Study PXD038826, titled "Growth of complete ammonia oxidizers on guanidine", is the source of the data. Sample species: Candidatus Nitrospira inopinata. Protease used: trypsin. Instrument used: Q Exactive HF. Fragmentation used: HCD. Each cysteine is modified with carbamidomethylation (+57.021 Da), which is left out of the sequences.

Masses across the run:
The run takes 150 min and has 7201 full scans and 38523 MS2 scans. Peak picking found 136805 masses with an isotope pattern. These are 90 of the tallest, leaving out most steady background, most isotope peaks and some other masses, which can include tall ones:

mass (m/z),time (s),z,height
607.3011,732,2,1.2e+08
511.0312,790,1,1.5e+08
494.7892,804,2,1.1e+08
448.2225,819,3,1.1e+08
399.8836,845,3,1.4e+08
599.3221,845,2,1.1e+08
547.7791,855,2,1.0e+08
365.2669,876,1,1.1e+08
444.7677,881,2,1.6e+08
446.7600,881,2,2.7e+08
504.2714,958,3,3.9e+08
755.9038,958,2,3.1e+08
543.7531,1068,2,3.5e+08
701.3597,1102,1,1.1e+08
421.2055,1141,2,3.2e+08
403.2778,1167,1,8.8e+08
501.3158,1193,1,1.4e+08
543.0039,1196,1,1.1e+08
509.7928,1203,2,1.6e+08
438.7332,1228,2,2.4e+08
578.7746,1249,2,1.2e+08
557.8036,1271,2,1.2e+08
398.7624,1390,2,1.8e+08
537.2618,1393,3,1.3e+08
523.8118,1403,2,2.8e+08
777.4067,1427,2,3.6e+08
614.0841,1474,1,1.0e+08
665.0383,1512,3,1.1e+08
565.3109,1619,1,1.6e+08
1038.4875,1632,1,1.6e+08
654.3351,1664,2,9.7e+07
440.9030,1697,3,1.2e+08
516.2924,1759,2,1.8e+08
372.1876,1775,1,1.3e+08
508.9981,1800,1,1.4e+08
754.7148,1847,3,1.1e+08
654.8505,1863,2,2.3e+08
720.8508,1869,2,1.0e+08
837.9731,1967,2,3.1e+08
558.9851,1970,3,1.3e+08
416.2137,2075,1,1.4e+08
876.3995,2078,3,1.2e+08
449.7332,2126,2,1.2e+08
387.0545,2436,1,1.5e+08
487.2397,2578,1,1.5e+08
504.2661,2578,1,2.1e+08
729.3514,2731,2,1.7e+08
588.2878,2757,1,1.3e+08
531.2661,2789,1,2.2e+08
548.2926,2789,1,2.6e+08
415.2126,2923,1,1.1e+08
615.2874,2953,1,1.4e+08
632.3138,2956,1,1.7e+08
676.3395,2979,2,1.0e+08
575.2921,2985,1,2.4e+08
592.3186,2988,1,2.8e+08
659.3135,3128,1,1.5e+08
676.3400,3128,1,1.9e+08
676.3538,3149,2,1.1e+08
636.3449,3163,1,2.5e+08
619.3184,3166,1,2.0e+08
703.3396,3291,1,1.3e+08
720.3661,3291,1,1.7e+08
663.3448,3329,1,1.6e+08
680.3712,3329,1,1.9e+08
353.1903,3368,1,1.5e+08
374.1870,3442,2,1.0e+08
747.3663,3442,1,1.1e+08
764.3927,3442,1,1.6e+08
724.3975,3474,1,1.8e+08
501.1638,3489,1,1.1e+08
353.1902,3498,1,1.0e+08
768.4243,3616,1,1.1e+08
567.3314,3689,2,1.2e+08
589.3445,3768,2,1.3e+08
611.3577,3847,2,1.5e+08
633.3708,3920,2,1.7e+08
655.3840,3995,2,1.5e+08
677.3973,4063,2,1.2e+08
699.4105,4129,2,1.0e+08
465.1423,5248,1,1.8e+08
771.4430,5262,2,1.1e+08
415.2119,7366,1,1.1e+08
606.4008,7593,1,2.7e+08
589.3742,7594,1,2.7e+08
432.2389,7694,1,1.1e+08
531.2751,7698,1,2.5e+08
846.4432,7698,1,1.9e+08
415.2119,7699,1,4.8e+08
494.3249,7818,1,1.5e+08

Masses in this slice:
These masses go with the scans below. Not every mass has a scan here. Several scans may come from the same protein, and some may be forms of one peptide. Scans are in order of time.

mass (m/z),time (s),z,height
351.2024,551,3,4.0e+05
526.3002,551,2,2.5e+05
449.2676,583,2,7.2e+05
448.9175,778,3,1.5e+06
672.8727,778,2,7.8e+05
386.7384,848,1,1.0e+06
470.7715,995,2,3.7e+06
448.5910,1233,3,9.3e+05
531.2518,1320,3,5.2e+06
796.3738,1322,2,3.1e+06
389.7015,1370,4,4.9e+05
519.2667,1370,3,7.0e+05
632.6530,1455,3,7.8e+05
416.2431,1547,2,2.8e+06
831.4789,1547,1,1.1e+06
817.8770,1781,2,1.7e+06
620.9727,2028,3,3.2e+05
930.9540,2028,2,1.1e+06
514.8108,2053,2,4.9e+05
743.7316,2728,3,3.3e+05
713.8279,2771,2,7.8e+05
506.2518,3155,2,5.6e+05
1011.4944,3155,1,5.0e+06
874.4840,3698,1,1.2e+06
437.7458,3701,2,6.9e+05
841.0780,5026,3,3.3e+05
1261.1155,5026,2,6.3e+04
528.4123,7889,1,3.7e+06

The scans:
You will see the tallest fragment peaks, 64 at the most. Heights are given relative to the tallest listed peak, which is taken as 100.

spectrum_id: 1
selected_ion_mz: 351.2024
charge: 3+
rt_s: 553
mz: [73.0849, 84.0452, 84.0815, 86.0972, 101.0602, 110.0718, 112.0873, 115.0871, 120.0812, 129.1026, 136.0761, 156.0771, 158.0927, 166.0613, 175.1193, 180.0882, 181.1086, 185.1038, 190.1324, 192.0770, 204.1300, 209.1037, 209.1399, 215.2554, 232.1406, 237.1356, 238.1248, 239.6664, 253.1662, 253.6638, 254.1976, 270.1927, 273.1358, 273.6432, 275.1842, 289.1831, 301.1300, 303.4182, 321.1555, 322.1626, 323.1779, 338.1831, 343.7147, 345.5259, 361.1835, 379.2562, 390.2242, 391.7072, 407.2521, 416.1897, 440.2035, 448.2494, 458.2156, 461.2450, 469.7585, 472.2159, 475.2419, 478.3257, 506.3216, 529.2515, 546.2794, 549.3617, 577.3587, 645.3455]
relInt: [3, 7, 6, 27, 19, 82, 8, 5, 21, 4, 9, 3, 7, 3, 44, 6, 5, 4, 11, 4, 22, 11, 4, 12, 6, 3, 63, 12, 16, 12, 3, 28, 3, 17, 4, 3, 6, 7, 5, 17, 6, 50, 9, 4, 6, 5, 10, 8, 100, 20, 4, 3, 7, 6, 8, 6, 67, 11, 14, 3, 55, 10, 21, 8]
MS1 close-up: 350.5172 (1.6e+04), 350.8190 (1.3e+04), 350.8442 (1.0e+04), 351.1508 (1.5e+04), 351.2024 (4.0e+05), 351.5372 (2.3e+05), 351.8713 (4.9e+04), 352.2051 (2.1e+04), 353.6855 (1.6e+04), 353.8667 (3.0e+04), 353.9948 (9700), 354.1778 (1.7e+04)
Peaks accounted for:
175.1193,y(1) +R
338.1831,y(2) +Y
475.2419,y(3) +H
238.1248,y(3)^2
546.2794,y(4) +A
273.6432,y(4)^2
645.3455,y(5) +V
323.1779,y(5)^2
391.7072,y(6)^2 +H
469.7585,y(7)^2 +R
270.1927,b(2) +IR
407.2521,b(3) +H
204.1300,b(3)^2
506.3216,b(4) +V
253.6638,b(4)^2
577.3587,b(5) +A
289.1831,b(5)^2
158.0927,y(1)-NH3
321.1555,y(2)-NH3
458.2156,y(3)-NH3
529.2515,y(4)-NH3
461.2450,y(7)-NH3^2
253.1662,b(2)-NH3
390.2242,b(3)-NH3
379.2562,a(3)
478.3257,a(4)
549.3617,a(5)
345.5259,precursor-NH3^3
181.1086,internal AH-CO
209.1037,internal AH
209.1399,internal HV-CO
237.1356,internal HV
273.1358,internal HY-CO
301.1300,internal HY
86.0972,Imm-L/I
110.0718,Imm-H
112.0873,Imm-R-NH3
136.0761,Imm-Y
First choice: IRHVAHYR [0.99]
Source protein: Glutamine--tRNA ligase (glnS, A0A0S4KQM0, Candidatus Nitrospira)

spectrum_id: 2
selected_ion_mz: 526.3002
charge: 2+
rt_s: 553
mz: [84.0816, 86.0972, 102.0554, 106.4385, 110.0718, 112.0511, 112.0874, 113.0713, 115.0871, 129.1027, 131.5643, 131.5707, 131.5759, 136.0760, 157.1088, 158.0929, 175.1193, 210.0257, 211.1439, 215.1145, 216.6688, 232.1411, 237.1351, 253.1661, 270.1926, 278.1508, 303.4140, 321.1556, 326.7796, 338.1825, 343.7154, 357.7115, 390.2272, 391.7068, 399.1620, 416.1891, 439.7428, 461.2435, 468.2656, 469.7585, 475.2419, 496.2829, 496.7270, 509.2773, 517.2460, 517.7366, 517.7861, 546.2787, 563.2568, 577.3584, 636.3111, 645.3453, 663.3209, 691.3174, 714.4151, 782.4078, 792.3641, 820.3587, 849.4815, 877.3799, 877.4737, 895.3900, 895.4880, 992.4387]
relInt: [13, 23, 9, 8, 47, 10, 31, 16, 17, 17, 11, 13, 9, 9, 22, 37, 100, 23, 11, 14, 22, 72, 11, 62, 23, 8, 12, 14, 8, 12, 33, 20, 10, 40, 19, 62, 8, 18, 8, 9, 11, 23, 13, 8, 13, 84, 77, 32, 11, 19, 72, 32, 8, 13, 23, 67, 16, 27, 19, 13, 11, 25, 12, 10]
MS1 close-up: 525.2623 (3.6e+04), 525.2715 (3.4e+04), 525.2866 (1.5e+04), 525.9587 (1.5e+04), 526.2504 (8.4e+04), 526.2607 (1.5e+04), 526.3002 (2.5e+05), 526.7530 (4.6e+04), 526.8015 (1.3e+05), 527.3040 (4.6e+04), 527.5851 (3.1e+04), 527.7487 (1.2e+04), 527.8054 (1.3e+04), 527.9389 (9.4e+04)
The same neutral mass as scan 1, at another charge and at about the same time. Recurring here: that scan's b(5), y(1), y(2), y(3), y(4), y(5), y(6)^2 and y(7)^2.
Peaks accounted for:
175.1193,y(1) +R
338.1825,y(2) +Y
475.2419,y(3) +H
546.2787,y(4) +A
645.3453,y(5) +V
782.4078,y(6) +H
391.7068,y(6)^2
469.7585,y(7)^2 +R
270.1926,b(2) +IR
577.3584,b(5) +HVA
714.4151,b(6) +H
357.7115,b(6)^2
877.4737,b(7) +Y
157.1088,y(1)-H2O
158.0929,y(1)-NH3
321.1556,y(2)-NH3
461.2435,y(7)-NH3^2
253.1661,b(2)-NH3
390.2272,b(3)-NH3
849.4815,a(7)
517.7861,precursor-NH3^2
237.1351,internal HV
86.0972,Imm-L/I
110.0718,Imm-H
112.0874,Imm-R-NH3
136.0760,Imm-Y
First choice: IRHVAHYR [0.99]
Source protein: Glutamine--tRNA ligase (glnS, A0A0S4KQM0, Candidatus Nitrospira)

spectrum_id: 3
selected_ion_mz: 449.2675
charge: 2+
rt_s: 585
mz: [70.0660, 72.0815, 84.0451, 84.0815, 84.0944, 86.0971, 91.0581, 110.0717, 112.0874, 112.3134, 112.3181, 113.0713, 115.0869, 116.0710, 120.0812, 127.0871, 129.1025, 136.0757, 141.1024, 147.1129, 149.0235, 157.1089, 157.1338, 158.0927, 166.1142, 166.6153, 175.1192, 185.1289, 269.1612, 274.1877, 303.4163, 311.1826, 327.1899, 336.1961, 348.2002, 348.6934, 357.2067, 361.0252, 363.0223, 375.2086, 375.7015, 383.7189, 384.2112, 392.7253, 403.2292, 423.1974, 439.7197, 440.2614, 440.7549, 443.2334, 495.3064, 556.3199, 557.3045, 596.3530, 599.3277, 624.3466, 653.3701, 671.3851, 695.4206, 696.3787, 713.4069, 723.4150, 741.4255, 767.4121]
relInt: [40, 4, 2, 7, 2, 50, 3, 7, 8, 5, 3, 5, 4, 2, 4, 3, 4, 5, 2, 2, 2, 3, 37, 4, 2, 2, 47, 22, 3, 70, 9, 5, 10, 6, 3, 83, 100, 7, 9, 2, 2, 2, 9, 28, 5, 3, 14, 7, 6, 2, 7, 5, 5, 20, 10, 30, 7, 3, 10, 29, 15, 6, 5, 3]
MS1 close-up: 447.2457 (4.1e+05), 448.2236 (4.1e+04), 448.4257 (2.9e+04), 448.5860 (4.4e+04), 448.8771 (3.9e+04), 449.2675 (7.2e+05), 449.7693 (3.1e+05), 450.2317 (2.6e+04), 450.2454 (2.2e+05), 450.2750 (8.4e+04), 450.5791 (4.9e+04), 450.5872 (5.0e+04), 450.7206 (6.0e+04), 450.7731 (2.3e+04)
Peaks accounted for:
175.1192,y(1) +R
274.1877,y(2) +V
403.2292,y(3) +E
713.4069,y(6) +PGR
357.2067,y(6)^2
392.7253,y(7)^2 +A
185.1289,b(2) +LA
495.3064,b(5) +PGR
624.3466,b(6) +E
723.4150,b(7) +V
157.1089,y(1)-H2O
158.0927,y(1)-NH3
599.3277,y(5)-NH3
696.3787,y(6)-NH3
348.2002,y(6)-H2O^2
348.6934,y(6)-NH3^2
767.4121,y(7)-NH3
383.7189,y(7)-H2O^2
384.2112,y(7)-NH3^2
157.1338,a(2)
596.3530,a(6)
695.4206,a(7)
440.2614,precursor-H2O^2
440.7549,precursor-NH3^2
311.1826,internal PGR
70.0660,Imm-P
72.0815,Imm-V
84.0451,Imm-E-H2O
86.0971,Imm-L/I
112.0874,Imm-R-NH3
First choice: LAPGREVR [0.95]
Source protein: Glutamine--tRNA ligase (glnS, A0A0S4KQM0, Candidatus Nitrospira)

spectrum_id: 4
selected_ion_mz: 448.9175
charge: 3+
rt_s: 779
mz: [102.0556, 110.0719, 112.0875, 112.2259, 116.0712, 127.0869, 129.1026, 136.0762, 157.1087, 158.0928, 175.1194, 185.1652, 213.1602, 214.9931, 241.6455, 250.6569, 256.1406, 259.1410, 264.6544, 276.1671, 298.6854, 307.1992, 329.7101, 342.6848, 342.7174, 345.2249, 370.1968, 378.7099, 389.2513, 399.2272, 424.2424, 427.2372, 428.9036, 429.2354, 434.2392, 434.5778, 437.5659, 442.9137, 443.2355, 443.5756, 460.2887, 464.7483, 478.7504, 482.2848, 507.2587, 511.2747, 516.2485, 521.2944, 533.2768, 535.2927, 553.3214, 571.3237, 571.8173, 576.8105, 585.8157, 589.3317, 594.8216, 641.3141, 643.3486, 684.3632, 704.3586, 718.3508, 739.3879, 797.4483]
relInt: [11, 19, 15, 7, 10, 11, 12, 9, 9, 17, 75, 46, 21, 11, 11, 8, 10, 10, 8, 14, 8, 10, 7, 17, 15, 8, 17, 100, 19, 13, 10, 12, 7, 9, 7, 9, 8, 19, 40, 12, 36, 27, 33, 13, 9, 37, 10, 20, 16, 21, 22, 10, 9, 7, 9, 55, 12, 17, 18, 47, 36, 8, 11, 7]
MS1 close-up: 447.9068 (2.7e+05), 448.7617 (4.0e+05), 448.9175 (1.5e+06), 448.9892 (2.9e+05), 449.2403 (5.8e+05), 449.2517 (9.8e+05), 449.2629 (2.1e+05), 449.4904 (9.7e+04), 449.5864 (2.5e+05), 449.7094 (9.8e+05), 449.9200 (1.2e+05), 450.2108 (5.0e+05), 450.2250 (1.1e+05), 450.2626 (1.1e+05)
Peaks accounted for:
175.1194,y(1) +R
276.1671,y(2) +T
389.2513,y(3) +L
460.2887,y(4) +A
589.3317,y(5) +E
704.3586,y(6) +D
594.8216,y(10)^2
157.1087,b(2)^2 +RR
264.6544,b(4)^2 +QS
378.7099,b(6)^2 +ID
443.2355,b(7)^2 +E
478.7504,b(8)^2 +A
535.2927,b(9)^2 +L
585.8157,b(10)^2 +T
158.0928,y(1)-NH3
259.1410,y(2)-NH3
571.3237,y(5)-H2O
424.2424,b(3)-NH3
511.2747,b(4)-NH3
256.1406,b(4)-NH3^2
739.3879,b(6)-NH3
370.1968,b(6)-NH3^2
576.8105,b(10)-H2O^2
442.9137,precursor-H2O^3
102.0556,Imm-E
112.0875,Imm-R-NH3
First choice: RRQSIDEALTR [0.99]
Source protein: DnaK suppressor protein (Modular protein) (dksA, A0A0S4L0A7, Candidatus Nitrospira)

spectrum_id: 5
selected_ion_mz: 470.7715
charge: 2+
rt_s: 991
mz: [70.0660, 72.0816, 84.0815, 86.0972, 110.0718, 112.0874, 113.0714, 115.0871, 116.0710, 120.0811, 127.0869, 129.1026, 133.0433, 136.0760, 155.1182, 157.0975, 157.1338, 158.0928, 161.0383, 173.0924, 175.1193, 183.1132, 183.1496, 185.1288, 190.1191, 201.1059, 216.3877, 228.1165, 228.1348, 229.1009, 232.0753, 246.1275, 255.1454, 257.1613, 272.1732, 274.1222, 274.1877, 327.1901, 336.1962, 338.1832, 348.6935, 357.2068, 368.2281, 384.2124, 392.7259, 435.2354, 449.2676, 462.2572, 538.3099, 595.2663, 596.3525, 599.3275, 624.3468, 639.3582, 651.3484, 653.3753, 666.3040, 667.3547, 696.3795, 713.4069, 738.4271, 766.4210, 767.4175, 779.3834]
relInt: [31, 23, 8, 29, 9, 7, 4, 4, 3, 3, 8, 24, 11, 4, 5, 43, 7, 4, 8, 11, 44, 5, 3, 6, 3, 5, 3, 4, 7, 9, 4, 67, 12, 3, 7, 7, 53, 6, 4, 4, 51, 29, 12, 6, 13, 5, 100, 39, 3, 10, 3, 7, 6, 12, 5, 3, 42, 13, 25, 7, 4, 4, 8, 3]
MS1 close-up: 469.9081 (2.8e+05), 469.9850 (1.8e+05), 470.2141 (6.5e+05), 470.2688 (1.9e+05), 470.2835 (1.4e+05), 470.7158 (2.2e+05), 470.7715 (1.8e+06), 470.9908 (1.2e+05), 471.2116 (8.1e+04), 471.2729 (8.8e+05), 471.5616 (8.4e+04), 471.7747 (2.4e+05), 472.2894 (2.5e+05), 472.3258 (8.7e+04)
Relative to scan 3, this peptide measures about 43.01 Da heavier. Recurring here: that scan's y(1), y(2), y(6), y(6)^2 and y(7)^2. Moved by the same mass: that scan's b(2) to 228.1348, b(5) to 538.3099, b(6) to 667.3547, b(7) to 766.4210.
Peaks accounted for:
175.1193,y(1) +R
274.1877,y(2) +V
713.4069,y(6)
357.2068,y(6)^2
392.7259,y(7)^2 +A
157.0975,b(1) +[Carbamyl]-L
228.1348,b(2) +A
538.3099,b(5) +PGR
667.3547,b(6) +E
766.4210,b(7) +V
158.0928,y(1)-NH3
257.1613,y(2)-NH3
599.3275,y(5)-NH3
696.3795,y(6)-NH3
348.6935,y(6)-NH3^2
767.4175,y(7)-NH3
384.2124,y(7)-NH3^2
129.1026,a(1)
639.3582,a(6)
738.4271,a(7)
462.2572,precursor-NH3^2
70.0660,Imm-P
72.0816,Imm-V
86.0972,Imm-L/I
112.0874,Imm-R-NH3
First choice: [Carbamyl]-LAPGREVR [0.90]
Source protein: Glutamine--tRNA ligase (glnS, A0A0S4KQM0, Candidatus Nitrospira)

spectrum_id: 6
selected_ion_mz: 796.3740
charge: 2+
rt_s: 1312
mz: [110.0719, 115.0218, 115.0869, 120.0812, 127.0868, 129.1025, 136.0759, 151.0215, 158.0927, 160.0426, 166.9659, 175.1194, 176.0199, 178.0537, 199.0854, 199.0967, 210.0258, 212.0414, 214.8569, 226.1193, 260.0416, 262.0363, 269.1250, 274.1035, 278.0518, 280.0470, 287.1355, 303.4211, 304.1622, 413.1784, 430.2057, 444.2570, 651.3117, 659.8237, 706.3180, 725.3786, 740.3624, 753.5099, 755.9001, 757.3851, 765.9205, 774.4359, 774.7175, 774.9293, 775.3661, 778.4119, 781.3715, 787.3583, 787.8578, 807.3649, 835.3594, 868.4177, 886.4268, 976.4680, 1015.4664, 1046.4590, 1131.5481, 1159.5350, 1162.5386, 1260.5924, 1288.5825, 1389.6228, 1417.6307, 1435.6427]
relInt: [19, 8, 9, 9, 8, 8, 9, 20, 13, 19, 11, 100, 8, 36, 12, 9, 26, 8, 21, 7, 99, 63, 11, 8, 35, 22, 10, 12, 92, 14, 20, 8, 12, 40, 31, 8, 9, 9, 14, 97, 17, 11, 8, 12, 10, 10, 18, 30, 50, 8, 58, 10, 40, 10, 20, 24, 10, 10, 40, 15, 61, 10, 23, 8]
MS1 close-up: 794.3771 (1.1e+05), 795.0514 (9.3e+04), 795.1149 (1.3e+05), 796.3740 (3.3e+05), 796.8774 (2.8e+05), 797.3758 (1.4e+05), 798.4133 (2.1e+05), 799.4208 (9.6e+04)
Peaks accounted for:
175.1194,y(1) +R
304.1622,y(2) +E
757.3851,y(6)
886.4268,y(7) +E
1015.4664,y(8) +E
1162.5386,y(9) +F
659.8237,y(10)^2 +R
274.1035,b(3) +SGE
430.2057,b(4) +R
706.3180,b(6) +FE
835.3594,b(7) +E
1046.4590,b(9) +PN
1159.5350,b(10) +L
1288.5825,b(11) +E
1417.6307,b(12) +E
158.0927,y(1)-NH3
287.1355,y(2)-NH3
740.3624,y(6)-NH3
868.4177,y(7)-H2O
651.3117,y(10)-NH3^2
413.1784,b(4)-NH3
807.3649,a(7)
1131.5481,a(10)
1260.5924,a(11)
1389.6228,a(12)
787.8578,precursor-NH3^2
120.0812,Imm-F
First choice: SGERFEEPNLEER [0.99]
Source protein: Elongation factor P (efp, A0A0S4KTS0, Candidatus Nitrospira)

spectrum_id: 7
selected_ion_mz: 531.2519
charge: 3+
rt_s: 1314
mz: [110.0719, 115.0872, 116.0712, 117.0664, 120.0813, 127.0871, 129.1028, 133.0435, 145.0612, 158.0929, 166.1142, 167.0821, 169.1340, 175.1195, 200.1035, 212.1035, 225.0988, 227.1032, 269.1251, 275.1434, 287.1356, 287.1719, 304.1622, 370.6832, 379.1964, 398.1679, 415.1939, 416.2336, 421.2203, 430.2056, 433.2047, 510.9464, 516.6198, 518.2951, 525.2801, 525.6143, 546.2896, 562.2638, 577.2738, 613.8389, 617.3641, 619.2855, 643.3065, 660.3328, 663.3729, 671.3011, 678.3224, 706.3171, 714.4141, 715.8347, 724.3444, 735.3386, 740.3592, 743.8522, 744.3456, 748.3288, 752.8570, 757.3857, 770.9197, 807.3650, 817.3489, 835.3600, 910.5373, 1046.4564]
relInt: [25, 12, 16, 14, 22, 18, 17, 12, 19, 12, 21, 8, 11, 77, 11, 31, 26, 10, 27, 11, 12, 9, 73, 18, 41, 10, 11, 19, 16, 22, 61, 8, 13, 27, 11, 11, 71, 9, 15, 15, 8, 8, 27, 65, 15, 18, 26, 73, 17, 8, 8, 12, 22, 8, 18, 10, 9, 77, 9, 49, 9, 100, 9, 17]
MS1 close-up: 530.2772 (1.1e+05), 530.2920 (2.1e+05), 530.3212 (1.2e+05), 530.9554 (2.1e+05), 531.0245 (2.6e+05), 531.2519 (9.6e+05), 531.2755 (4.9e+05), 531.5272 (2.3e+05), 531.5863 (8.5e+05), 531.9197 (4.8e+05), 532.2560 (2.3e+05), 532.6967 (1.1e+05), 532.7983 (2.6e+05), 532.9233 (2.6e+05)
The same neutral mass as scan 6, at another charge and at about the same time. Recurring here: that scan's b(4), b(6), b(7), b(9), y(1), y(2) and y(6).
Peaks accounted for:
175.1195,y(1) +R
304.1622,y(2) +E
433.2047,y(3) +E
546.2896,y(4) +L
660.3328,y(5) +N
757.3857,y(6) +P
379.1964,y(6)^2
724.3444,y(11)^2
752.8570,y(12)^2 +G
145.0612,b(2) +SG
430.2056,b(4) +ER
577.2738,b(5) +F
706.3171,b(6) +E
835.3600,b(7) +E
1046.4564,b(9) +PN
158.0929,y(1)-NH3
287.1356,y(2)-NH3
415.1939,y(3)-H2O
643.3065,y(5)-NH3
740.3592,y(6)-NH3
370.6832,y(6)-NH3^2
715.8347,y(11)-NH3^2
743.8522,y(12)-H2O^2
744.3456,y(12)-NH3^2
817.3489,b(7)-H2O
117.0664,a(2)
678.3224,a(6)
807.3650,a(7)
212.1035,internal PN
227.1032,internal EP
562.2638,internal ERFE
120.0813,Imm-F
First choice: SGERFEEPNLEER [0.99]
Source protein: Elongation factor P (efp, A0A0S4KTS0, Candidatus Nitrospira)

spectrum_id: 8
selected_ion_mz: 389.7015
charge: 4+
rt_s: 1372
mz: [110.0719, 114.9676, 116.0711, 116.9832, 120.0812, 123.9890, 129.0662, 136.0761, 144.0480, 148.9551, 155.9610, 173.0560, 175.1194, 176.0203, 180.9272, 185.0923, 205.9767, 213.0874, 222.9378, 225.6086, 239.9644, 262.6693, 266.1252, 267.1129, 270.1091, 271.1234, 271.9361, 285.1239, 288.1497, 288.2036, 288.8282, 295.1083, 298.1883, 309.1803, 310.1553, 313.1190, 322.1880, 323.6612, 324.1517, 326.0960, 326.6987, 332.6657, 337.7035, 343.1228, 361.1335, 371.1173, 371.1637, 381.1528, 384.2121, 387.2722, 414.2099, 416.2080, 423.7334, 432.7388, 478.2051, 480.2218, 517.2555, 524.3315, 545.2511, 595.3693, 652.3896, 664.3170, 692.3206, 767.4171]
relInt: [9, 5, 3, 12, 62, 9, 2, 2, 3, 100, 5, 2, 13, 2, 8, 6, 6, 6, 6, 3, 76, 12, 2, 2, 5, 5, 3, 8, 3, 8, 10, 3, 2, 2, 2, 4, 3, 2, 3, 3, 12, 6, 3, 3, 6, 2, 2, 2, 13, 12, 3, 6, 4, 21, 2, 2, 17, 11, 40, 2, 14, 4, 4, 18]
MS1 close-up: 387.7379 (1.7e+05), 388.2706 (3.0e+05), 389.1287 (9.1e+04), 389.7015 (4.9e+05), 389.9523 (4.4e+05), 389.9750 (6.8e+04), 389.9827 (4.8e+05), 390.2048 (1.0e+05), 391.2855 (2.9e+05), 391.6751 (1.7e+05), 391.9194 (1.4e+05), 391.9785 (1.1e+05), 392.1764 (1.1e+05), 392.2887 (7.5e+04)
Peaks accounted for:
175.1194,y(1) +R
288.2036,y(2) +L
387.2722,y(3) +V
524.3315,y(4) +H
262.6693,y(4)^2
595.3693,y(5) +A
298.1883,y(5)^2
652.3896,y(6) +G
326.6987,y(6)^2
767.4171,y(7) +D
384.2121,y(7)^2
432.7388,y(8)^2 +P
288.8282,y(8)^3
288.1497,b(2) +MR
416.2080,b(4) +AG
545.2511,b(5) +E
692.3206,b(6) +F
423.7334,y(8)-H2O^2
271.1234,b(2)-NH3
517.2555,a(5)
129.0662,internal AG
173.0560,internal DG
185.0923,internal PD-CO
213.0874,internal PD
266.1252,internal GAH
270.1091,internal PDG
381.1528,internal DGAH
414.2099,internal RAGE
478.2051,internal PDGAH
110.0719,Imm-H
120.0812,Imm-F
First choice: MRAGEFPDGAHVLR [0.99]
Source protein: Glutamine--tRNA ligase (glnS, A0A0S4KQM0, Candidatus Nitrospira)

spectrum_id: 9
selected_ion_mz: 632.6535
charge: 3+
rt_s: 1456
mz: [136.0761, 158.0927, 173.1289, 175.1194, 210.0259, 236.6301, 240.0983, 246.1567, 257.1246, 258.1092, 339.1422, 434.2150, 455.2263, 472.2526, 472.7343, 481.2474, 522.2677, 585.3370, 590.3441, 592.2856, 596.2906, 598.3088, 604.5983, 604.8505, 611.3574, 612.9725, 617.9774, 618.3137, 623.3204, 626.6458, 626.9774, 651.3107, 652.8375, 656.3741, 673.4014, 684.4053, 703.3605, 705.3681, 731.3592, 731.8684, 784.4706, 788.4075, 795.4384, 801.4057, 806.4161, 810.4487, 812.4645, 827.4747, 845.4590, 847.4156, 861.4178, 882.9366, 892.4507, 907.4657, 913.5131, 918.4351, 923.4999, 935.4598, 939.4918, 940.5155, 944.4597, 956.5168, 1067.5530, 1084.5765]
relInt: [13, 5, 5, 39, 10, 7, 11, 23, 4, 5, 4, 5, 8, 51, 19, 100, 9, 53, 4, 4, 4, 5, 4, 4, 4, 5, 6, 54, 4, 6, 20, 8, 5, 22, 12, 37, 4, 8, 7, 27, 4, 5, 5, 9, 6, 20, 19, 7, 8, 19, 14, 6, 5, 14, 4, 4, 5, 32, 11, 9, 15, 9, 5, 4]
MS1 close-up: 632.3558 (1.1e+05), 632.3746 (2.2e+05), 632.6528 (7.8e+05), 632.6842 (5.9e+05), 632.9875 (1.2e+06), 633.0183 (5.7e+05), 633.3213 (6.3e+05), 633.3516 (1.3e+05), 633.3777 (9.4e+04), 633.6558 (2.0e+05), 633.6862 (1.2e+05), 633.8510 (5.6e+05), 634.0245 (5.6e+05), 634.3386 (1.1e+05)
Peaks accounted for:
175.1194,y(1) +R
522.2677,y(4) +SPY
651.3107,y(5) +E
481.2474,y(8)^2 +PGR
596.2906,y(10)^2 +TE
652.8375,y(11)^2 +L
703.3605,y(12)^2 +T
731.8684,y(13)^2 +G
434.2150,b(3) +[Carbamyl]-AYR
592.2856,b(5) +GT
705.3681,b(6) +L
806.4161,b(7) +T
935.4598,b(8) +E
623.3204,b(11)^2 +PGR
731.3592,b(13)^2 +ES
861.4178,b(15)^2 +PY
158.0927,y(1)-NH3
944.4597,y(8)-NH3
472.7343,y(8)-NH3^2
801.4057,y(14)-NH3^2
882.9366,y(15)-NH3^2
788.4075,b(7)-H2O
918.4351,b(8)-NH3
907.4657,a(8)
626.6458,precursor-H2O^3
626.9774,precursor-NH3^3
136.0761,Imm-Y
First choice: [Carbamyl]-AYRGTLTEPGRESPYR [0.60]; or another sequence or form [0.40]
Source protein: Glutamine--tRNA ligase (glnS, A0A0S4KQM0, Candidatus Nitrospira), if the peptide is right

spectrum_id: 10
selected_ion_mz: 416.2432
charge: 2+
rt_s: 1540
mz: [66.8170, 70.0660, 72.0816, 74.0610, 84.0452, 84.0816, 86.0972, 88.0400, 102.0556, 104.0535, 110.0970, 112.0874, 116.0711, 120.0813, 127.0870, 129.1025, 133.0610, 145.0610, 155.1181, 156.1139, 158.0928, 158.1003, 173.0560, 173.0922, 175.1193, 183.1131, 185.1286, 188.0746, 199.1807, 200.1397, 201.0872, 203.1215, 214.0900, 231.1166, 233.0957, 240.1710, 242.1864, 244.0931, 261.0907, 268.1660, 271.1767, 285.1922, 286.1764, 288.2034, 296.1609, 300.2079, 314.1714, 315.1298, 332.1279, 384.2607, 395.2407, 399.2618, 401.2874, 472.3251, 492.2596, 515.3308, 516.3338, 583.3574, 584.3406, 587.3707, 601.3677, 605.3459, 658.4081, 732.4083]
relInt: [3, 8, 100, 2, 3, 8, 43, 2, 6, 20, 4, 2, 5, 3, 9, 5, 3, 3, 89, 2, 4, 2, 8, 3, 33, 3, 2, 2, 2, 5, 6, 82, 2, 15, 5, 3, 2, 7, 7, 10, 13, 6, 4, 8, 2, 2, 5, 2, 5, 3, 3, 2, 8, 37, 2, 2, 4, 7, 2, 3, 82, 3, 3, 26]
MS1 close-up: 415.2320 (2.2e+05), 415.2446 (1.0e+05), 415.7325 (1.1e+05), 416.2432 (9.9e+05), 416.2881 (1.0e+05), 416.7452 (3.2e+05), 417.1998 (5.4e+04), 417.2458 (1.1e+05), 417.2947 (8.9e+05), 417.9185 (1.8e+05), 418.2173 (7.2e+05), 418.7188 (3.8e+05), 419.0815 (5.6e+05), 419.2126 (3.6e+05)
Peaks accounted for:
175.1193,y(1) +R
288.2034,y(2) +L
401.2874,y(3) +I
472.3251,y(4) +A
601.3677,y(5) +E
732.4083,y(6) +M
231.1166,b(2) +VM
158.0928,y(1)-NH3
271.1767,y(2)-NH3
384.2607,y(3)-NH3
583.3574,y(5)-H2O
584.3406,y(5)-NH3
203.1215,a(2)
173.0922,internal EA-CO
185.1286,internal AI
201.0872,internal EA
233.0957,internal ME-CO
261.0907,internal ME
296.1609,internal EAI-H2O
314.1714,internal EAI
332.1279,internal MEA
72.0816,Imm-V
84.0452,Imm-E-H2O
86.0972,Imm-L/I
102.0556,Imm-E
104.0535,Imm-M
112.0874,Imm-R-NH3
First choice: VMEAILR [0.99]
Source protein: Putative 3-demethylubiquinone-9 3-O-methyltransferase (NITINOP_1530, A0A0S4KT64, Candidatus Nitrospira)

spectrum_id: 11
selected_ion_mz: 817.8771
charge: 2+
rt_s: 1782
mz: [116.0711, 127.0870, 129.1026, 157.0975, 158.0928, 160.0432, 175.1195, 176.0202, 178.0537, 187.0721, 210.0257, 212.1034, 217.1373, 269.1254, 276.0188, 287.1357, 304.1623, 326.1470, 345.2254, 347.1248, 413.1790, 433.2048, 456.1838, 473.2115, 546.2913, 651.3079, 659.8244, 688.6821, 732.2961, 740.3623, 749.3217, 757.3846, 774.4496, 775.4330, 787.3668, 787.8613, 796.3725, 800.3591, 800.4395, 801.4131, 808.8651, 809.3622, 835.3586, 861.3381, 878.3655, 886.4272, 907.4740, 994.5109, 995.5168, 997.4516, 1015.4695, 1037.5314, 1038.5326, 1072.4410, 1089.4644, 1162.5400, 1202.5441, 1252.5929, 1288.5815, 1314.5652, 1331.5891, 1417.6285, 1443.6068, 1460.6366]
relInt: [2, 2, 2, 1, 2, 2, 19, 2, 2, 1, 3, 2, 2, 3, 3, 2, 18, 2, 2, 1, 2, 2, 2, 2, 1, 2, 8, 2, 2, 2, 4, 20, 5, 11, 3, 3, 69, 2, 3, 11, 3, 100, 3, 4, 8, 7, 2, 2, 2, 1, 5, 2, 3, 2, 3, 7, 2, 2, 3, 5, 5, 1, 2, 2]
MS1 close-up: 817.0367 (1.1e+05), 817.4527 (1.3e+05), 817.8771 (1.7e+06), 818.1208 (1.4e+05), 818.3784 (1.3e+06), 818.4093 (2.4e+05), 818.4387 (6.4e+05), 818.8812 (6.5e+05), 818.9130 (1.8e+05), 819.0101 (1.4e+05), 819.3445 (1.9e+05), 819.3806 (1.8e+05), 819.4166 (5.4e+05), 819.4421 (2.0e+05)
Compared with scan 7, this peptide measures about 43.01 Da heavier. Shared peaks include that scan's y(1), y(2), y(3), y(4) and y(6). Shifted by that mass: scan 7's b(4) to 473.2115, b(6) to 749.3217, b(7) to 878.3655, b(9) to 1089.4644.
Peaks accounted for:
175.1195,y(1) +R
304.1623,y(2) +E
433.2048,y(3) +E
546.2913,y(4) +L
757.3846,y(6) +PN
886.4272,y(7) +E
1015.4695,y(8) +E
1162.5400,y(9) +F
659.8244,y(10)^2 +R
473.2115,b(4)
749.3217,b(6) +FE
878.3655,b(7) +E
1089.4644,b(9) +PN
1202.5441,b(10) +L
1331.5891,b(11) +E
1460.6366,b(12) +E
158.0928,y(1)-NH3
287.1357,y(2)-NH3
740.3623,y(6)-NH3
997.4516,y(8)-H2O
651.3079,y(10)-NH3^2
456.1838,b(4)-NH3
732.2961,b(6)-NH3
861.3381,b(7)-NH3
1072.4410,b(9)-NH3
1314.5652,b(11)-NH3
1443.6068,b(12)-NH3
808.8651,precursor-H2O^2
809.3622,precursor-NH3^2
187.0721,internal GE
212.1034,internal PN
First choice: [Carbamyl]-SGERFEEPNLEER [0.85]; or another sequence or form [0.15]
Source protein: Elongation factor P (efp, A0A0S4KTS0, Candidatus Nitrospira)

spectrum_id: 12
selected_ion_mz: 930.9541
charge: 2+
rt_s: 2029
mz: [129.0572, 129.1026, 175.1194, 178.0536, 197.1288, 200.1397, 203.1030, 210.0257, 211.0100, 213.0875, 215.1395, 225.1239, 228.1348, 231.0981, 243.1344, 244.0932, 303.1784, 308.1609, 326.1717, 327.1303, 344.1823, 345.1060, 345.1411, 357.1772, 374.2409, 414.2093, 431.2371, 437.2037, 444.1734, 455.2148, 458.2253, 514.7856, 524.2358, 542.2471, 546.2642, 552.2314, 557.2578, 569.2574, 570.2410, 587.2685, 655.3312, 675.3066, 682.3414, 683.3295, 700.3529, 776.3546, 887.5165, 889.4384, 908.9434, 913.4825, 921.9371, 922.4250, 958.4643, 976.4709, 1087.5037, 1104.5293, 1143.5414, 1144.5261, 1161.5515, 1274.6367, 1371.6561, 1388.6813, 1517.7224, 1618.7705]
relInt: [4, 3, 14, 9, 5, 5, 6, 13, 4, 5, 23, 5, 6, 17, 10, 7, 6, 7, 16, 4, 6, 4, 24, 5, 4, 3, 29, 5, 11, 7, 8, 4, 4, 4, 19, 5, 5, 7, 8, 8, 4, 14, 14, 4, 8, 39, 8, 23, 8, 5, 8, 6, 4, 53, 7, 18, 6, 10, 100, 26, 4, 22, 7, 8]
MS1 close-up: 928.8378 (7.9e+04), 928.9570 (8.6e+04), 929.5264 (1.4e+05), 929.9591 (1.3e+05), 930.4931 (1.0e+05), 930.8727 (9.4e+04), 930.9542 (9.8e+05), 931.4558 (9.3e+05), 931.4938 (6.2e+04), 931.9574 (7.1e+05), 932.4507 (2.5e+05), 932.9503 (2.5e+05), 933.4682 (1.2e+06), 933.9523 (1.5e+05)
Peaks accounted for:
175.1194,y(1) +R
303.1784,y(2) +Q
431.2371,y(3) +Q
546.2642,y(4) +D
675.3066,y(5) +E
776.3546,y(6) +T
889.4384,y(7) +L
976.4709,y(8) +S
1104.5293,y(9) +Q
1161.5515,y(10) +G
1274.6367,y(11) +L
1388.6813,y(12) +N
1517.7224,y(13) +E
1618.7705,y(14) +T
243.1344,b(2) +EI
344.1823,b(3) +T
587.2685,b(5) +EN
700.3529,b(6) +L
414.2093,y(3)-NH3
958.4643,y(8)-H2O
1087.5037,y(9)-NH3
1143.5414,y(10)-H2O
1144.5261,y(10)-NH3
1371.6561,y(12)-NH3
225.1239,b(2)-H2O
326.1717,b(3)-H2O
455.2148,b(4)-H2O
569.2574,b(5)-H2O
570.2410,b(5)-NH3
682.3414,b(6)-H2O
683.3295,b(6)-NH3
215.1395,a(2)
200.1397,internal NL-CO
203.1030,internal TE-CO
213.0875,internal TE-H2O
228.1348,internal NL
231.0981,internal TE
244.0932,internal EN
327.1303,internal TEN-H2O
345.1411,internal TEN
357.1772,internal ENL
458.2253,internal ITEN
First choice: EITENLGQSLTEDQQR [0.99]
Source protein: DnaK suppressor protein (Modular protein) (dksA, A0A0S4L0A7, Candidatus Nitrospira)

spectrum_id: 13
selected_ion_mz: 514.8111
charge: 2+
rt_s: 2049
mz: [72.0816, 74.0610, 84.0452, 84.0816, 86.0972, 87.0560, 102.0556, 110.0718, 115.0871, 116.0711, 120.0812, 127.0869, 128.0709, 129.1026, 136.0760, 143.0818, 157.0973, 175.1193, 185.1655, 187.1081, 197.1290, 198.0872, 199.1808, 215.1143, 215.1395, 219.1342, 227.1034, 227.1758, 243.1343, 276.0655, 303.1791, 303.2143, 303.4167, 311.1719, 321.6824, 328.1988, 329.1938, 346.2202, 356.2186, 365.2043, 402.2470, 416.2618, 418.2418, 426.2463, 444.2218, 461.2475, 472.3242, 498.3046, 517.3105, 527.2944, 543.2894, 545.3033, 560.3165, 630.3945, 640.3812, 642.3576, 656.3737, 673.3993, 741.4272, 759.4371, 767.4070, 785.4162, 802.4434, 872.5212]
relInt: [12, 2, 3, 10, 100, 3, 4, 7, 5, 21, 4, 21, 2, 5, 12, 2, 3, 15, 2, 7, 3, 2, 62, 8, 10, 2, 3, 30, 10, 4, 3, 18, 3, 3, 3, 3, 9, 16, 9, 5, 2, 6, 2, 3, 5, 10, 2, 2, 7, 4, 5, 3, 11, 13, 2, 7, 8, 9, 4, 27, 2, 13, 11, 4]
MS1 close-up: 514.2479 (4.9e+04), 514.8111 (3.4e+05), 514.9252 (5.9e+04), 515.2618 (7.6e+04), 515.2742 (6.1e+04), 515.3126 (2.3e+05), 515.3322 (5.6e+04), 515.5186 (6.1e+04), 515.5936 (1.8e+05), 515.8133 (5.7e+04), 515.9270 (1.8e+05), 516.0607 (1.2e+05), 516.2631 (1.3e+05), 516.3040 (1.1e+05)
Peaks accounted for:
175.1193,y(1) +R
346.2202,y(2) +K[Carbamyl]
461.2475,y(3) +D
560.3165,y(4) +V
673.3993,y(5) +L
802.4434,y(6) +E
227.1758,b(2) +LL
356.2186,b(3) +E
329.1938,y(2)-NH3
444.2218,y(3)-NH3
543.2894,y(4)-NH3
656.3737,y(5)-NH3
328.1988,y(5)-H2O^2
785.4162,y(6)-NH3
199.1808,a(2)
215.1395,internal LE-CO
243.1343,internal LE
72.0816,Imm-V
84.0452,Imm-E-H2O
86.0972,Imm-L/I
102.0556,Imm-E
First choice: LLELVDK[Carbamyl]R [0.90]
Source protein: Glutamine--tRNA ligase (glnS, A0A0S4KQM0, Candidatus Nitrospira)

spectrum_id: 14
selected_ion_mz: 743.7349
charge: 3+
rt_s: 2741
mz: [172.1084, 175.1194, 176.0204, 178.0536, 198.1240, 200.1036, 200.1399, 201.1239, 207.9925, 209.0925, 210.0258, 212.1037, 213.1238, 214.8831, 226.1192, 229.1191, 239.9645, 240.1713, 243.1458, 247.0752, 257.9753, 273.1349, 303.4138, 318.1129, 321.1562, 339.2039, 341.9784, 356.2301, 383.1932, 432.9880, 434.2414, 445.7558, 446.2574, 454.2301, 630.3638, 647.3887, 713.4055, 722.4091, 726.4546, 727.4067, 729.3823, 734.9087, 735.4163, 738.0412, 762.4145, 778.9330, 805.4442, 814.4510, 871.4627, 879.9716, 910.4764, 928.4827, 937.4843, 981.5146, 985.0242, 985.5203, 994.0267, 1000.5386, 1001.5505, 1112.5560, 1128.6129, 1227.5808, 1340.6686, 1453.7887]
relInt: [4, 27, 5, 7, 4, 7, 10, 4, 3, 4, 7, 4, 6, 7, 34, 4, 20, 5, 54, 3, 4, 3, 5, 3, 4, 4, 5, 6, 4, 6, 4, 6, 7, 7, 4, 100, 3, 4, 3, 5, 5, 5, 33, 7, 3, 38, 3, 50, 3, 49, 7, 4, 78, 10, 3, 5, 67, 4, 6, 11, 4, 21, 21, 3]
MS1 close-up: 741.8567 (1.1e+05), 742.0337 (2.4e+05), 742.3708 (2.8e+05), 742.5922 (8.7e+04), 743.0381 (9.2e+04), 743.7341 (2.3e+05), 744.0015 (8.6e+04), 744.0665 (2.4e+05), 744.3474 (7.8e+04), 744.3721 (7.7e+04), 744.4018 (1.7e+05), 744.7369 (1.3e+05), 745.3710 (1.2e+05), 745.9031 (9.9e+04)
Peaks accounted for:
175.1194,y(1) +R
647.3887,y(5)
762.4145,y(6) +D
735.4163,y(12)^2
778.9330,y(13)^2 +S
814.4510,y(14)^2 +A
879.9716,y(15)^2 +M
937.4843,y(16)^2 +D
994.0267,y(17)^2 +I
243.1458,b(2) +AK[Carbamyl]
356.2301,b(3) +I
321.1562,y(2)-NH3
434.2414,y(3)-NH3
630.3638,y(5)-NH3
1128.6129,y(9)-NH3
805.4442,y(14)-H2O^2
871.4627,y(15)-NH3^2
928.4827,y(16)-H2O^2
985.0242,y(17)-H2O^2
985.5203,y(17)-NH3^2
226.1192,b(2)-NH3
339.2039,b(3)-NH3
454.2301,b(4)-NH3
201.1239,internal ID-CO
212.1037,internal PN
229.1191,internal ID
247.0752,internal DM
318.1129,internal DMA
First choice: AK[Carbamyl]IDMASPNINLRDPVLYR [0.85]; or another sequence or form [0.15]
Source protein: Glutamine--tRNA ligase (glnS, A0A0S4KQM0, Candidatus Nitrospira)

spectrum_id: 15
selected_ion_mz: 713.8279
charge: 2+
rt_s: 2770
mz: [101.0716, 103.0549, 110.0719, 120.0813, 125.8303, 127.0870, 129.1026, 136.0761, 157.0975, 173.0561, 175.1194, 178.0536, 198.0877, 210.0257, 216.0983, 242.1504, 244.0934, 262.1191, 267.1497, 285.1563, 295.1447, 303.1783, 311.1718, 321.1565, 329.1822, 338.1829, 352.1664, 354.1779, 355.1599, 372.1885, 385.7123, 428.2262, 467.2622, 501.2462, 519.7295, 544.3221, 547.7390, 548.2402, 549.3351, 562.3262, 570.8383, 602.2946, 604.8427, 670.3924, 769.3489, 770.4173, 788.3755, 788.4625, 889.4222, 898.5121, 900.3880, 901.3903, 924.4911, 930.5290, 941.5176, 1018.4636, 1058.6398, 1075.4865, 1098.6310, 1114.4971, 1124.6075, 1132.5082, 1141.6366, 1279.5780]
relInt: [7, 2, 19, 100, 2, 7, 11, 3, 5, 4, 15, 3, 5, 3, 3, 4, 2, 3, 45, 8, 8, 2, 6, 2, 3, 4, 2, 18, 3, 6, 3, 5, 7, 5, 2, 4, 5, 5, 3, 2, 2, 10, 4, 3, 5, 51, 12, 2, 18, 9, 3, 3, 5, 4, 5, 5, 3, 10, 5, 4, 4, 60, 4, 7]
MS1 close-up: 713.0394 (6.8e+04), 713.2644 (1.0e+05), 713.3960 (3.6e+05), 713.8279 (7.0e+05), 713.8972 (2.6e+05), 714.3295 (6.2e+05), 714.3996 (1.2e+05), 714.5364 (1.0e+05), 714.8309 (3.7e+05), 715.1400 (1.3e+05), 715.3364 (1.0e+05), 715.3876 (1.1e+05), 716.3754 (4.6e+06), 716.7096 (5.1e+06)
Peaks accounted for:
175.1194,y(1) +R
338.1829,y(2) +Y
501.2462,y(3) +Y
602.2946,y(4) +T
788.3755,y(5) +W
889.4222,y(6) +T
1018.4636,y(7) +E
1075.4865,y(8) +G
1132.5082,y(9) +G
1279.5780,y(10) +F
295.1447,b(2) +FF
352.1664,b(3) +G
321.1565,y(2)-NH3
1114.4971,y(9)-H2O
267.1497,a(2)
244.0934,internal GGE
262.1191,internal FGG
120.0813,Imm-F
136.0761,Imm-Y
First choice: FFGGETWTYYR [0.99]
Source protein: Lipoprotein (NITINOP_1241, A0A0S4KSM9, Candidatus Nitrospira)

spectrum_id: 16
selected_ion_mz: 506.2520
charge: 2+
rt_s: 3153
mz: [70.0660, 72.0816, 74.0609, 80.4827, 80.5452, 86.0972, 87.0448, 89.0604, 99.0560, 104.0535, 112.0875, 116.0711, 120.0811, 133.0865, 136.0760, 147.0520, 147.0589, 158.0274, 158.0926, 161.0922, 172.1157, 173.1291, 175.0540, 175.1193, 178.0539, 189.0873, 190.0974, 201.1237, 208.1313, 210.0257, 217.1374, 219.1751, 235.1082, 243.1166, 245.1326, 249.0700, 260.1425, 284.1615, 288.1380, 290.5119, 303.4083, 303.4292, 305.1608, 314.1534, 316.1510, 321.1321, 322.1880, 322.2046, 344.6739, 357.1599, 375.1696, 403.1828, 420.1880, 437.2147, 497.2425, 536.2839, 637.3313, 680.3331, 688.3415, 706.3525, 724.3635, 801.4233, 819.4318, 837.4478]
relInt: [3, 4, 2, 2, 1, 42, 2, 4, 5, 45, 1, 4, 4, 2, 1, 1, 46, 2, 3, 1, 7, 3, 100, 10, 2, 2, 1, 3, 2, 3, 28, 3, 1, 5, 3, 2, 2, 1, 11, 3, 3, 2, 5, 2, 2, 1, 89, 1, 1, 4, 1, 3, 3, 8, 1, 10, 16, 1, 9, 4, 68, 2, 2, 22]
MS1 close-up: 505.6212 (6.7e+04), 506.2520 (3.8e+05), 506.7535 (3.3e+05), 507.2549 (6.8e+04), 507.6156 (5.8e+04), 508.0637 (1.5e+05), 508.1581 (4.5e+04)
Peaks accounted for:
175.1193,y(1) +R
322.1880,y(2) +F
437.2147,y(3) +D
536.2839,y(4) +V
637.3313,y(5) +T
724.3635,y(6) +S
837.4478,y(7) +I
175.0540,b(1) +[Carbamyl]-M
288.1380,b(2) +I
375.1696,b(3) +S
158.0926,y(1)-NH3
305.1608,y(2)-NH3
420.1880,y(3)-NH3
706.3525,y(6)-H2O
819.4318,y(7)-H2O
357.1599,b(3)-H2O
147.0589,a(1)
260.1425,a(2)
497.2425,precursor-H2O^2
161.0922,internal ST-CO
173.1291,internal IS-CO
189.0873,internal ST
201.1237,internal IS
316.1510,internal TVD
403.1828,internal STVD
72.0816,Imm-V
74.0609,Imm-T
86.0972,Imm-L/I
104.0535,Imm-M
112.0875,Imm-R-NH3
120.0811,Imm-F
First choice: [Carbamyl]-MISTVDFR [0.85]; or another sequence or form [0.15]
Source protein: Elongation factor P (efp, A0A0S4KTS0, Candidatus Nitrospira)

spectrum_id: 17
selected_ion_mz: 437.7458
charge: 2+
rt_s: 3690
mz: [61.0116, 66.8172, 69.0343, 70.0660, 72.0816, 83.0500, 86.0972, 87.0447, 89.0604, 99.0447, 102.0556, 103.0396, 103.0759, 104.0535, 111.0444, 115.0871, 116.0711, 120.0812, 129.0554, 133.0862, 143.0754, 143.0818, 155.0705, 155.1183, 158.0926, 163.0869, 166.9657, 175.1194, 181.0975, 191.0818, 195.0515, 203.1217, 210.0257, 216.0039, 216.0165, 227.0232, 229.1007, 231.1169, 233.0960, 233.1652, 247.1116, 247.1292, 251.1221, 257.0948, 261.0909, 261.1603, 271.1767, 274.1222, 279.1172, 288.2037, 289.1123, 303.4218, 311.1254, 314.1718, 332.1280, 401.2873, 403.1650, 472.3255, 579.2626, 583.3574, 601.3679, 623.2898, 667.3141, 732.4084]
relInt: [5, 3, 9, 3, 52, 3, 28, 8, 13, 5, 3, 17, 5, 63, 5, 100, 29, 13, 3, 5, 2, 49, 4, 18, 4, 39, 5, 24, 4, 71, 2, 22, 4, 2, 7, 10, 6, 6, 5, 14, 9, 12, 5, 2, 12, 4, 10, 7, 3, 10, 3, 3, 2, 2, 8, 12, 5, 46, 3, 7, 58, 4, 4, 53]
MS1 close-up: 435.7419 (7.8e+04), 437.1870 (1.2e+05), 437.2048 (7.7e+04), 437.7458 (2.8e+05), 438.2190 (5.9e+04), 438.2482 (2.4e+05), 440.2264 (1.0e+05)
Against scan 10, the neutral mass is about 43.01 Da heavier. The peaks in common include scan 10's y(1), y(2), y(3), y(4), y(5) and y(6). Shifted by that mass: scan 10's b(2) to 274.1222.
Peaks accounted for:
175.1194,y(1) +R
288.2037,y(2) +L
401.2873,y(3) +I
472.3255,y(4) +A
601.3679,y(5) +E
732.4084,y(6) +M
143.0818,b(1) +[Carbamyl]-V
274.1222,b(2) +M
403.1650,b(3) +E
158.0926,y(1)-NH3
271.1767,y(2)-NH3
583.3574,y(5)-H2O
115.0871,a(1)
233.0960,internal ME-CO
261.0909,internal ME
314.1718,internal EAI
332.1280,internal MEA
72.0816,Imm-V
86.0972,Imm-L/I
102.0556,Imm-E
104.0535,Imm-M
First choice: [Carbamyl]-VMEAILR [0.85]; or another sequence or form [0.15]
Source protein: Putative 3-demethylubiquinone-9 3-O-methyltransferase (NITINOP_1530, A0A0S4KT64, Candidatus Nitrospira)

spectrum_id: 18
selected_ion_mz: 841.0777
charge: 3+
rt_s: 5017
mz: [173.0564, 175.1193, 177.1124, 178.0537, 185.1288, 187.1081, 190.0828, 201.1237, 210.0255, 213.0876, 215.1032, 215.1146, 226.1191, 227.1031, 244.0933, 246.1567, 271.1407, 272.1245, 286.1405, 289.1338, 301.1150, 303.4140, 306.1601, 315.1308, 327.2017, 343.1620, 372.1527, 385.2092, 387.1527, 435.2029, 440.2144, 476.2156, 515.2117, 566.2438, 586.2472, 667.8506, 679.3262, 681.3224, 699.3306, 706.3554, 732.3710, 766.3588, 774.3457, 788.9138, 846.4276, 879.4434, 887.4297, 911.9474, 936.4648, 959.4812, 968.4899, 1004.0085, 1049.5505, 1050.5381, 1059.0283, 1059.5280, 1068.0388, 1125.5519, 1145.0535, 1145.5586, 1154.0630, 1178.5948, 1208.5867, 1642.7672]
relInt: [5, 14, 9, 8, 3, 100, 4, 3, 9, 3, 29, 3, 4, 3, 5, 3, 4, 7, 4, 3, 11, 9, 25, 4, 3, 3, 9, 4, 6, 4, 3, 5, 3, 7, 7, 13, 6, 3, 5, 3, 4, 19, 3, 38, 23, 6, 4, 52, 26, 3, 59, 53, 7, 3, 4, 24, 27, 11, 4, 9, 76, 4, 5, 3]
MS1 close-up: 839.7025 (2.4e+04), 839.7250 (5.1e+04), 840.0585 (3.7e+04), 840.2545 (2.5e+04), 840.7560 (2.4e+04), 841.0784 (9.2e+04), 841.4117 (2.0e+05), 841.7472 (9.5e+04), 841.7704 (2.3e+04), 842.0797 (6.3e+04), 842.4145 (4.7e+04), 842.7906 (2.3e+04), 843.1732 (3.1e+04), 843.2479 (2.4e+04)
Peaks accounted for:
175.1193,y(1) +R
306.1601,y(2) +M
435.2029,y(3) +E
566.2438,y(4) +M
679.3262,y(5) +L
766.3588,y(6) +S
879.4434,y(7) +I
936.4648,y(8) +G
1049.5505,y(9) +L
1178.5948,y(10) +E
667.8506,y(11)^2 +R
732.3710,y(12)^2 +E
788.9138,y(13)^2 +L
846.4276,y(14)^2 +D
911.9474,y(15)^2 +M
968.4899,y(16)^2 +L
1004.0085,y(17)^2 +A
1068.0388,y(18)^2 +Q
1125.5519,y(19)^2 +D
1154.0630,y(20)^2 +G
215.1032,b(2) +DV
272.1245,b(3) +G
387.1527,b(4) +D
515.2117,b(5) +Q
586.2472,b(6) +A
699.3306,b(7) +L
1642.7672,b(15)
289.1338,y(2)-NH3
959.4812,y(16)-H2O^2
1059.0283,y(18)-H2O^2
1059.5280,y(18)-NH3^2
1145.0535,y(20)-H2O^2
1145.5586,y(20)-NH3^2
681.3224,b(7)-H2O
187.1081,a(2)
173.0564,internal GD
185.1288,internal AL
201.1237,internal IS
244.0933,internal DQ
301.1150,internal GDQ
315.1308,internal DQA
372.1527,internal GDQA
First choice: DVGDQALMDLERELGISLMEMR [0.99]
Source protein: DnaK suppressor protein (Modular protein) (dksA, A0A0S4L0A7, Candidatus Nitrospira)

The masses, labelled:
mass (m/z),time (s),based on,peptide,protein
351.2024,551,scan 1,IRHVAHYR,glnS
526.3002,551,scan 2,IRHVAHYR,glnS
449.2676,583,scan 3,LAPGREVR,glnS
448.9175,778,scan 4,RRQSIDEALTR,dksA
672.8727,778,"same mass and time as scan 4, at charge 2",RRQSIDEALTR,dksA
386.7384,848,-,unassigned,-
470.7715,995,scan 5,[Carbamyl]-LAPGREVR,glnS
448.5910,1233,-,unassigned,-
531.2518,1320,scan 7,SGERFEEPNLEER,efp
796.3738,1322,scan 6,SGERFEEPNLEER,efp
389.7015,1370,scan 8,MRAGEFPDGAHVLR,glnS
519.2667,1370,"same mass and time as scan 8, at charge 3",MRAGEFPDGAHVLR,glnS
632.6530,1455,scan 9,[Carbamyl]-AYRGTLTEPGRESPYR (uncertain),"glnS, if the peptide is right"
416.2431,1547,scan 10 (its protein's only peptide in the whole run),VMEAILR,Putative 3-demethylubiquinone-9 3-O-methyltransferase (A0A0S4KT64) (rests on one peptide)
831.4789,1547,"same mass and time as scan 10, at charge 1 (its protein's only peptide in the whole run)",VMEAILR,Putative 3-demethylubiquinone-9 3-O-methyltransferase (A0A0S4KT64) (rests on one peptide)
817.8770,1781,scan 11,[Carbamyl]-SGERFEEPNLEER,efp
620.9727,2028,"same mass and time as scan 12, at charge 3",EITENLGQSLTEDQQR,dksA
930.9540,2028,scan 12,EITENLGQSLTEDQQR,dksA
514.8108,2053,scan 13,LLELVDK[Carbamyl]R,glnS
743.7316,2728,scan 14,AK[Carbamyl]IDMASPNINLRDPVLYR,glnS
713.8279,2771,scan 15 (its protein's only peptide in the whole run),FFGGETWTYYR,Lipoprotein (A0A0S4KSM9) (rests on one peptide)
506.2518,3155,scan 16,[Carbamyl]-MISTVDFR,efp
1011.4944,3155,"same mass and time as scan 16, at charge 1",[Carbamyl]-MISTVDFR,efp
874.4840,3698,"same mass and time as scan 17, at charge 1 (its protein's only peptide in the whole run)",[Carbamyl]-VMEAILR,Putative 3-demethylubiquinone-9 3-O-methyltransferase (A0A0S4KT64) (rests on one peptide)
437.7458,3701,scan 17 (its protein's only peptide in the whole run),[Carbamyl]-VMEAILR,Putative 3-demethylubiquinone-9 3-O-methyltransferase (A0A0S4KT64) (rests on one peptide)
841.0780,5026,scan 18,DVGDQALMDLERELGISLMEMR,dksA
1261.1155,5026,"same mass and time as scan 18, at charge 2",DVGDQALMDLERELGISLMEMR,dksA
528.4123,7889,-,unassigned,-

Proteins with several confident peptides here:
- Scans 1, 2, 3, 5, 8, 13 and 14: 5 peptides of Glutamine--tRNA ligase (glnS, A0A0S4KQM0, Candidatus Nitrospira). These scans cover residues 164-204, 277-284 and 408-415 of its 566 residues. Scan 9 may belong here too.
- Scans 4, 12 and 18: 3 peptides of DnaK suppressor protein (Modular protein) (dksA, A0A0S4L0A7, Candidatus Nitrospira). These scans cover residues 80-95, 102-123 and 126-136 of its 186 residues.
- Scans 6, 7, 11 and 16: 2 peptides of Elongation factor P (efp, A0A0S4KTS0, Candidatus Nitrospira). These scans cover residues 1-8 and 56-68 of its 186 residues.